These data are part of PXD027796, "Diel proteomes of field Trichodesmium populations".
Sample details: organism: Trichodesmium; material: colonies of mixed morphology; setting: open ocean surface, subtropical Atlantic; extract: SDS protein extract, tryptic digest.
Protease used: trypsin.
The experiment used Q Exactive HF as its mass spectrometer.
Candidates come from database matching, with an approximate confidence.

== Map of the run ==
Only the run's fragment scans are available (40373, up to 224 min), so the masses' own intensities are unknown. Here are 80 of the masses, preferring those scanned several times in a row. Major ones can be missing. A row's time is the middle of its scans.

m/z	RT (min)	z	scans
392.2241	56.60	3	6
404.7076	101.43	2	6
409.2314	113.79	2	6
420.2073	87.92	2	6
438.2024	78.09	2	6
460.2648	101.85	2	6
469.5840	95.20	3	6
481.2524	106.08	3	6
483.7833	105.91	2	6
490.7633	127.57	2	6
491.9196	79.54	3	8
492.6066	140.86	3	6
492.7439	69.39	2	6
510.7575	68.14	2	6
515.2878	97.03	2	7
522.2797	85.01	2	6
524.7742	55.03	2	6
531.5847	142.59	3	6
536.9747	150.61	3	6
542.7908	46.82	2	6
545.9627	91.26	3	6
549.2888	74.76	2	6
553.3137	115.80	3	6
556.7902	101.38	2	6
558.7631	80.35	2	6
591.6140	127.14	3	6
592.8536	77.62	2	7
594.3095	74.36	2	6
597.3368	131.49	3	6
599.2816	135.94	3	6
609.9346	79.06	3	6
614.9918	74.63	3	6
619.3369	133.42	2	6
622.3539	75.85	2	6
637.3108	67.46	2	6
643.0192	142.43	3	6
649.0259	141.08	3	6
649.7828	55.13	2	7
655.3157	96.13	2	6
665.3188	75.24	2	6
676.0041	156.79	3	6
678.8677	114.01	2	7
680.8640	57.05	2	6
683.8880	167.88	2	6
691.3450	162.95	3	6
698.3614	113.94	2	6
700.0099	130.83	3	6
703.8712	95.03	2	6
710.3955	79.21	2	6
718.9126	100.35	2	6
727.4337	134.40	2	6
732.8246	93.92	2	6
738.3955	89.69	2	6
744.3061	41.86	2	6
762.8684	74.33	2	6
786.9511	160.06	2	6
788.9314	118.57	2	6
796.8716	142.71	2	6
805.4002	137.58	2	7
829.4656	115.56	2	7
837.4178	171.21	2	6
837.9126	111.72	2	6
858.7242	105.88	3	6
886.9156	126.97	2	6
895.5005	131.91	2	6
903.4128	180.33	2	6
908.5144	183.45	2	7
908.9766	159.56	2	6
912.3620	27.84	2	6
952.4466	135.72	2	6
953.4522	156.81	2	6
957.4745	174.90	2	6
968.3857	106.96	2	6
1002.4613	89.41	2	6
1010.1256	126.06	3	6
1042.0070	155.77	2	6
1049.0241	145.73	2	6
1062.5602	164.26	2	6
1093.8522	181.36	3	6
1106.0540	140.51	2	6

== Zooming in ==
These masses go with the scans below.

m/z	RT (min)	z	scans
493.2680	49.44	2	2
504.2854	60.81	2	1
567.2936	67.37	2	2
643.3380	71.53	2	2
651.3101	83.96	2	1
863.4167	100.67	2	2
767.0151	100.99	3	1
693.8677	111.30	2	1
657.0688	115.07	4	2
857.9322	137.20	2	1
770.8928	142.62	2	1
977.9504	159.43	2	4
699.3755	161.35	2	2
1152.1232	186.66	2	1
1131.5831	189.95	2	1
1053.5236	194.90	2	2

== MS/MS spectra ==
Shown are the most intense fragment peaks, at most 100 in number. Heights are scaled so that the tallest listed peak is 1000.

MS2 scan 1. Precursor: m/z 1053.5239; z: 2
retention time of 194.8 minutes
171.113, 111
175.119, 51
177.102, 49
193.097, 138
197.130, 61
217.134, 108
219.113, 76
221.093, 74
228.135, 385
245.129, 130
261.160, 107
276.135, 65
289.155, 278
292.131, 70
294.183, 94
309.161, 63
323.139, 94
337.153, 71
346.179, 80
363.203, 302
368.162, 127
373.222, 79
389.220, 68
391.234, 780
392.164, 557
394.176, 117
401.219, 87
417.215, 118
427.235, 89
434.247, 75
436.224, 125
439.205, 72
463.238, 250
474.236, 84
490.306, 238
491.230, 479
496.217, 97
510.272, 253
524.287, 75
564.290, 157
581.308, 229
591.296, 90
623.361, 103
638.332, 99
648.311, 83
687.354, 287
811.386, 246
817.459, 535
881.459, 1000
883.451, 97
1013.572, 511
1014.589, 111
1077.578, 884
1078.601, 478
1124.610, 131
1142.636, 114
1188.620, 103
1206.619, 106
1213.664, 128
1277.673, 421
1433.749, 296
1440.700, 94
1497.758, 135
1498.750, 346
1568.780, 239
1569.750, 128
Possible peptides:
#1 GLGYFAGYAEPVPFM(ox)VPFK | 0.99
Labelled peaks:
  881.459 y7
  1077.578 y9
  391.234 y3
  392.164 internal PFM(ox)
  817.459 y7-CH4SO
  491.230 internal VPFM(ox)
  1277.673 y11
  228.135 b3
  1433.749 y13-CH4SO
  687.354 internal PVPFM(ox)V
  811.386 b8-H2O
  1568.780 y14
  490.306 y4
  1497.758 y13
  1213.664 y11-CH4SO
  368.162 internal GYF
  171.113 b2
  1206.619 y10
  1188.620 y10-H2O
  1440.700 y12
  294.183 y2
  591.296 b6-H2O
  648.311 b7-H2O
  373.222 y3-H2O
  292.131 internal AGY
  276.135 internal FAG

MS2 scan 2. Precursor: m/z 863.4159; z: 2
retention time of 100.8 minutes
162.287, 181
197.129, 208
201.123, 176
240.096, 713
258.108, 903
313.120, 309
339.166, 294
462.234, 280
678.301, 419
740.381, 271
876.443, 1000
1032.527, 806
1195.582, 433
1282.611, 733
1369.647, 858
Possible peptides:
#1 EQVSSYGVVVTDETGR | 0.99
Labelled peaks:
  876.443 y8
  258.108 b2
  1369.647 y13
  1032.527 y10
  1282.611 y12
  240.096 b2-H2O
  1195.582 y11
  678.301 y6
  339.166 b3-H2O
  462.234 y4
  201.123 internal VT

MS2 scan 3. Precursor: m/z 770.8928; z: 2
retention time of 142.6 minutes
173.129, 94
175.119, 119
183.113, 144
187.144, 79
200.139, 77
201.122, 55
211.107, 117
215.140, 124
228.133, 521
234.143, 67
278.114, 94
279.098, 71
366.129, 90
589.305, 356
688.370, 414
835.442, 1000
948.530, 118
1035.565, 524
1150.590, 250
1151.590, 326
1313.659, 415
Possible peptides:
#1 LNYDSIFVNTAQR | 0.99
Labelled peaks:
  835.442 y7
  1035.565 y9
  228.133 b2
  1313.659 y11
  688.370 y6
  589.305 y5
  1151.590 y10 M+1
  1150.590 y10
  183.113 internal SI-H2O
  175.119 y1
  948.530 y8
  211.107 b2-NH3
  173.129 internal SI-CO
  278.114 internal NY
  366.129 internal YDS
  200.139 a2
  279.098 internal YD
  201.122 internal SI

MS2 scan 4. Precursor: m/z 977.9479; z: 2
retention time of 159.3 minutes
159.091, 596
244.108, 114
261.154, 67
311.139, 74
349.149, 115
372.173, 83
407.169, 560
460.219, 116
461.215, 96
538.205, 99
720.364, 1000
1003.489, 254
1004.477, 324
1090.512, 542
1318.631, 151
Possible peptides:
#1 YGWMVEVSPADPSFQNK | 0.90
Labelled peaks:
  720.364 y6
  159.091 W immonium
  407.169 b3
  1090.512 y10
  1003.489 y9
  1318.631 y12
  460.219 internal PSFQ
  244.108 internal GW
  538.205 b4
  261.154 y2

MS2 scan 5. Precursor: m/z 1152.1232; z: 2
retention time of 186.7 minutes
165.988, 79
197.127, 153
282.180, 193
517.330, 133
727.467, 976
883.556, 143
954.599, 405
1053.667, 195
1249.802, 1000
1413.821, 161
Possible peptides:
#1 IFSEGNNEYPVVAGVPIASVLK | 0.90
Labelled peaks:
  1249.802 y13
  727.467 y7
  954.599 y10
  1053.667 y11
  282.180 internal PIA
  197.127 internal PV
  883.556 y9
  517.330 y5

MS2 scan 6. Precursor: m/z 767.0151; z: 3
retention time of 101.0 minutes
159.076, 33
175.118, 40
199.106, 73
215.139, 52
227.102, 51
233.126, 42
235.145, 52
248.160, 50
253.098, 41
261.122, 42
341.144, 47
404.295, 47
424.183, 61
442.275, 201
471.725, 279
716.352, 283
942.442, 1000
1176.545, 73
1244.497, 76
Possible peptides:
#1 ASEEM(ox)EKPYYIPENC(cam)PIGR | 0.80
#2 ASEEMEKP(ox)YYIPENC(cam)PIGR | 0.10
These differ only in where the modification sits.
Labelled peaks, taking the likeliest candidate:
  942.442 y8
  716.352 y6
  471.725 y8++
  442.275 y4
  1244.497 b10
  199.106 internal PE-CO
  424.183 internal PYY
  227.102 internal PE
  341.144 internal PEN
  233.126 internal PY-CO
  261.122 internal PY
  175.118 y1
  159.076 b2

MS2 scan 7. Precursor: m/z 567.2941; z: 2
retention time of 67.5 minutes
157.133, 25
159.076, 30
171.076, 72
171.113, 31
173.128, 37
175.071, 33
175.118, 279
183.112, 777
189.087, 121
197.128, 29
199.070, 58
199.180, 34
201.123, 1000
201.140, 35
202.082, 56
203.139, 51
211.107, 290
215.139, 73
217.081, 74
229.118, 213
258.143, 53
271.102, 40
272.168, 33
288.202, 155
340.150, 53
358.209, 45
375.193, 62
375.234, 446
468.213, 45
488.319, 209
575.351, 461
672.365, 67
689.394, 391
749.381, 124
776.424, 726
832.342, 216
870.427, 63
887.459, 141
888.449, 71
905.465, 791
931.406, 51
Possible peptides:
#1 EVESNSLSIR | 0.99
Labelled peaks:
  201.123 a2
  905.465 y8
  776.424 y7
  575.351 y5
  375.234 y3
  689.394 y6
  211.107 b2-H2O
  175.118 y1
  229.118 b2
  488.319 y4
  288.202 y2
  887.459 y8-H2O
  189.087 internal ES-CO
  217.081 internal ES
  672.365 y6-NH3
  199.070 internal ES-H2O
  202.082 internal SN
  340.150 b3-H2O
  358.209 y3-NH3

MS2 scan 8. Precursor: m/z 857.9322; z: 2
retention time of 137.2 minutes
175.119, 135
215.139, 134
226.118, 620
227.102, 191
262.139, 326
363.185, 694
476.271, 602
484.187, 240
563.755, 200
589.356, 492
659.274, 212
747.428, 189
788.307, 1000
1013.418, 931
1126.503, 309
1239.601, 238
Possible peptides:
#1 M(ox)E(-h2o)ASLEEPQILITDK | 0.30
#2 M(ox)EASLE(-h2o)EPQILITDK | 0.25
#3 M(ox)EAS(-h2o)LEEPQILITDK | 0.25
#4 M(ox)EASLEE(-h2o)PQILITDK | 0.10
These differ only in where the modification sits.
Labelled peaks, taking the likeliest candidate:
  788.307 b7
  1013.418 b9
  363.185 y3
  226.118 internal PQ
  476.271 y4
  589.356 y5
  262.139 y2
  1126.503 b10
  1239.601 b11
  659.274 b6
  227.102 internal EP
  215.139 internal IT

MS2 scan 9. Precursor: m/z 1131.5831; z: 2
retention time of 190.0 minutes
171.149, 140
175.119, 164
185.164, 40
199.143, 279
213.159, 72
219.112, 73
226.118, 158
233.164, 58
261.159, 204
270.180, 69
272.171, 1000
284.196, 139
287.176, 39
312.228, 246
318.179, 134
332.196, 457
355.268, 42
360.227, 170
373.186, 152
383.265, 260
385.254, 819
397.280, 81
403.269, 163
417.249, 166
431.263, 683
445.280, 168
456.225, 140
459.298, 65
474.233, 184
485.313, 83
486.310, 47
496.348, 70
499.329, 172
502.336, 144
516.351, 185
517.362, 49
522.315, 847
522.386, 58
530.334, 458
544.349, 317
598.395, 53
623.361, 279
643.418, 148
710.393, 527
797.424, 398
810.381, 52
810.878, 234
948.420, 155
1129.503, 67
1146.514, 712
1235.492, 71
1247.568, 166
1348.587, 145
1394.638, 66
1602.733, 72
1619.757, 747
Possible peptides:
#1 VVLFALPGAFTPTC(triox)SSTHLPR | 0.90
Labelled peaks:
  272.171 y2
  522.315 y4
  385.254 y3
  1619.757 y15
  1146.514 y10
  431.263 internal VLFA
  710.393 y6
  530.334 b5
  332.196 internal LFA
  797.424 y7
  199.143 b2
  623.361 y5
  312.228 b3
  261.159 internal LF
  474.233 internal PGAFT
  360.227 internal VLF
  445.280 internal LFAL
  1247.568 y11
  175.119 y1
  226.118 internal PGA
  948.420 y8
  373.186 internal PGAF
  643.418 b6
  502.336 a5
  171.149 a2
  219.112 internal FA
  1602.733 y15-NH3
  213.159 internal VL
  1129.503 y10-NH3
  1394.638 y12
  459.298 b4
  233.164 internal LF-CO
  810.381 y15++
  185.164 internal VL-CO

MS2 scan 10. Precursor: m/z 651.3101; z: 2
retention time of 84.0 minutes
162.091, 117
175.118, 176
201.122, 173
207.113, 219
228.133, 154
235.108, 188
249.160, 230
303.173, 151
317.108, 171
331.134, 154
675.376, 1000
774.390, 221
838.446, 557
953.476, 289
Possible peptides:
#1 FSNDYGTLTQR | 0.99
Labelled peaks:
  675.376 y6
  838.446 y7
  953.476 y8
  207.113 a2
  235.108 b2
  175.118 y1
  317.108 internal SND
  331.134 b3-H2O
  303.173 y2

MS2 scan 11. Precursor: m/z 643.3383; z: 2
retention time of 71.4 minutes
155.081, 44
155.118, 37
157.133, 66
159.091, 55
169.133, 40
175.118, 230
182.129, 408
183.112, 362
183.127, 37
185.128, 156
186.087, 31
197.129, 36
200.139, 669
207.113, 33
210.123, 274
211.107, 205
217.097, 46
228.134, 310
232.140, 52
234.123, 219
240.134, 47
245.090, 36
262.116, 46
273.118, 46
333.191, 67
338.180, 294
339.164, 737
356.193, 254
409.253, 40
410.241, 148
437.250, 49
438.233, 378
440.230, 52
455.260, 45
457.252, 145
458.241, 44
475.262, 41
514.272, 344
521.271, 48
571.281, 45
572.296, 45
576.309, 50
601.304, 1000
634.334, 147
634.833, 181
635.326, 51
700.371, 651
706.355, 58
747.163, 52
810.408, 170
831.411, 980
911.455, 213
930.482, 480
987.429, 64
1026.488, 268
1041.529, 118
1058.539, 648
Possible peptides:
#1 QVQVMVSGPGAGR | 0.99
Labelled peaks:
  601.304 y7
  831.411 y9
  339.164 b3-NH3
  200.139 a2
  700.371 y8
  1058.539 y11
  930.482 y10
  438.233 b4-NH3
  514.272 y6
  228.134 b2
  338.180 b3-H2O
  210.123 b2-H2O
  356.193 b3
  175.118 y1
  211.107 b2-NH3
  634.833 precursor-H2O++ M+1
  634.334 precursor-H2O++
  457.252 y5
  232.140 y2
  437.250 b4-H2O
  455.260 b4
  458.241 internal VQVM
  155.081 internal GP
  186.087 internal GAG

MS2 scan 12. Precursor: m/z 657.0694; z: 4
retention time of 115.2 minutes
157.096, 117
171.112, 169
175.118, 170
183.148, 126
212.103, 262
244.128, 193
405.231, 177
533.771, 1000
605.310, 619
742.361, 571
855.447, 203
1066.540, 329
Possible peptides:
#1 LGVSPM(ox)RPEGQEFDPNLHEAVMR | 0.90
Labelled peaks:
  533.771 y9++
  605.310 y5
  742.361 y6
  1066.540 y9
  212.103 internal PN
  855.447 y7
  244.128 internal GVS
  405.231 y3
  175.118 y1
  171.112 b2
  157.096 internal GV

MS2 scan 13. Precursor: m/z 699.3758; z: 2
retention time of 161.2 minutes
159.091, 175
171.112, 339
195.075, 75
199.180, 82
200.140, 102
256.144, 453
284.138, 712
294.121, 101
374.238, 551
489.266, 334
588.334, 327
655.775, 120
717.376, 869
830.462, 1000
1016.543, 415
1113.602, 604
Possible peptides:
#1 GLNPWIEVDGGLK | 0.99
Labelled peaks:
  830.462 y8
  717.376 y7
  284.138 internal PW
  1113.602 y10
  374.238 y4
  256.144 internal PW-CO
  1016.543 y9
  171.112 b2
  489.266 y5
  588.334 y6
  159.091 W immonium

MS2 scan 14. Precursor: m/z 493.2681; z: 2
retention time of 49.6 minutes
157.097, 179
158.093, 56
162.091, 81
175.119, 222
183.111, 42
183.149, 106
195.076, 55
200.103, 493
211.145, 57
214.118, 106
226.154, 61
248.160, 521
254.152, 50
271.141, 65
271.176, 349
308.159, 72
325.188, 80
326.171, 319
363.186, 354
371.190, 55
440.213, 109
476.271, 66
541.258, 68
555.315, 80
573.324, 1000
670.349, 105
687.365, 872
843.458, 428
Possible peptides:
#1 AAGVNPIDTK | 0.99
Labelled peaks:
  573.324 y5
  687.365 y6
  248.160 y2
  200.103 b3
  843.458 y8
  363.186 y3
  326.171 internal PID
  157.097 internal GV
  440.213 internal NPID
  214.118 internal VN
  183.149 internal PI-CO
  325.188 internal NPI
  555.315 y5-H2O
  476.271 y4
  271.141 internal GVN
  211.145 internal PI

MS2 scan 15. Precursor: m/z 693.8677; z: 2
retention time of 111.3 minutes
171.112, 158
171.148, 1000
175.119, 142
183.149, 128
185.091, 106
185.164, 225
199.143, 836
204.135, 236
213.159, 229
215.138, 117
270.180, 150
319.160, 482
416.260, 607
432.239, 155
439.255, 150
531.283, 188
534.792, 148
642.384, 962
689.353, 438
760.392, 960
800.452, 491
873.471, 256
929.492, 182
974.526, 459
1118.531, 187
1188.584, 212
Possible peptides:
#1 VVAGMEGTPLIDGK | 0.99
Labelled peaks:
  171.148 a2
  642.384 y6
  199.143 b2
  800.452 y8
  319.160 y3
  204.135 y2
  1188.584 y12
  929.492 y9
  171.112 internal VA
  432.239 y4
  270.180 b3
  439.255 internal PLID

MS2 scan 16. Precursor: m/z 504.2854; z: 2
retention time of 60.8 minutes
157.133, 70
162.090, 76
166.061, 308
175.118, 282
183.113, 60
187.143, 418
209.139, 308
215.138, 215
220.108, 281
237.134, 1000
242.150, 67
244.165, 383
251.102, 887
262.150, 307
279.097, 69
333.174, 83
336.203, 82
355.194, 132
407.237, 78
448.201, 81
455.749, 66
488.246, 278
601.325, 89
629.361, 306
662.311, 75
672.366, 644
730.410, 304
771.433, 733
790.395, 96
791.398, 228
Possible peptides:
#1 VHVAIPESR | 0.99
Labelled peaks:
  237.134 b2
  771.433 y7
  672.366 y6
  209.139 a2
  262.150 y2
  175.118 y1
  488.246 y4
  601.325 y5
  336.203 b3
  407.237 b4

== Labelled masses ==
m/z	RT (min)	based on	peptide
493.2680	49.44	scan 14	AAGVNPIDTK
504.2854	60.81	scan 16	VHVAIPESR
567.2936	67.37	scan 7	EVESNSLSIR
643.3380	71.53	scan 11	QVQVMVSGPGAGR
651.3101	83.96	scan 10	FSNDYGTLTQR
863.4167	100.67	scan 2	EQVSSYGVVVTDETGR
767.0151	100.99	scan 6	ASEEM(ox)EKPYYIPENC(cam)PIGR (site uncertain)
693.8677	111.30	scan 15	VVAGMEGTPLIDGK
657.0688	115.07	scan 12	LGVSPM(ox)RPEGQEFDPNLHEAVMR
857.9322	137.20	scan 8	M(ox)E(-h2o)ASLEEPQILITDK (site uncertain)
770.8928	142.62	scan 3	LNYDSIFVNTAQR
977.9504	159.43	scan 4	YGWMVEVSPADPSFQNK
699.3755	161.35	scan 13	GLNPWIEVDGGLK
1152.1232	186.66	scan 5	IFSEGNNEYPVVAGVPIASVLK
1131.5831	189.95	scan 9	VVLFALPGAFTPTC(triox)SSTHLPR
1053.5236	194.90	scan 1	GLGYFAGYAEPVPFM(ox)VPFK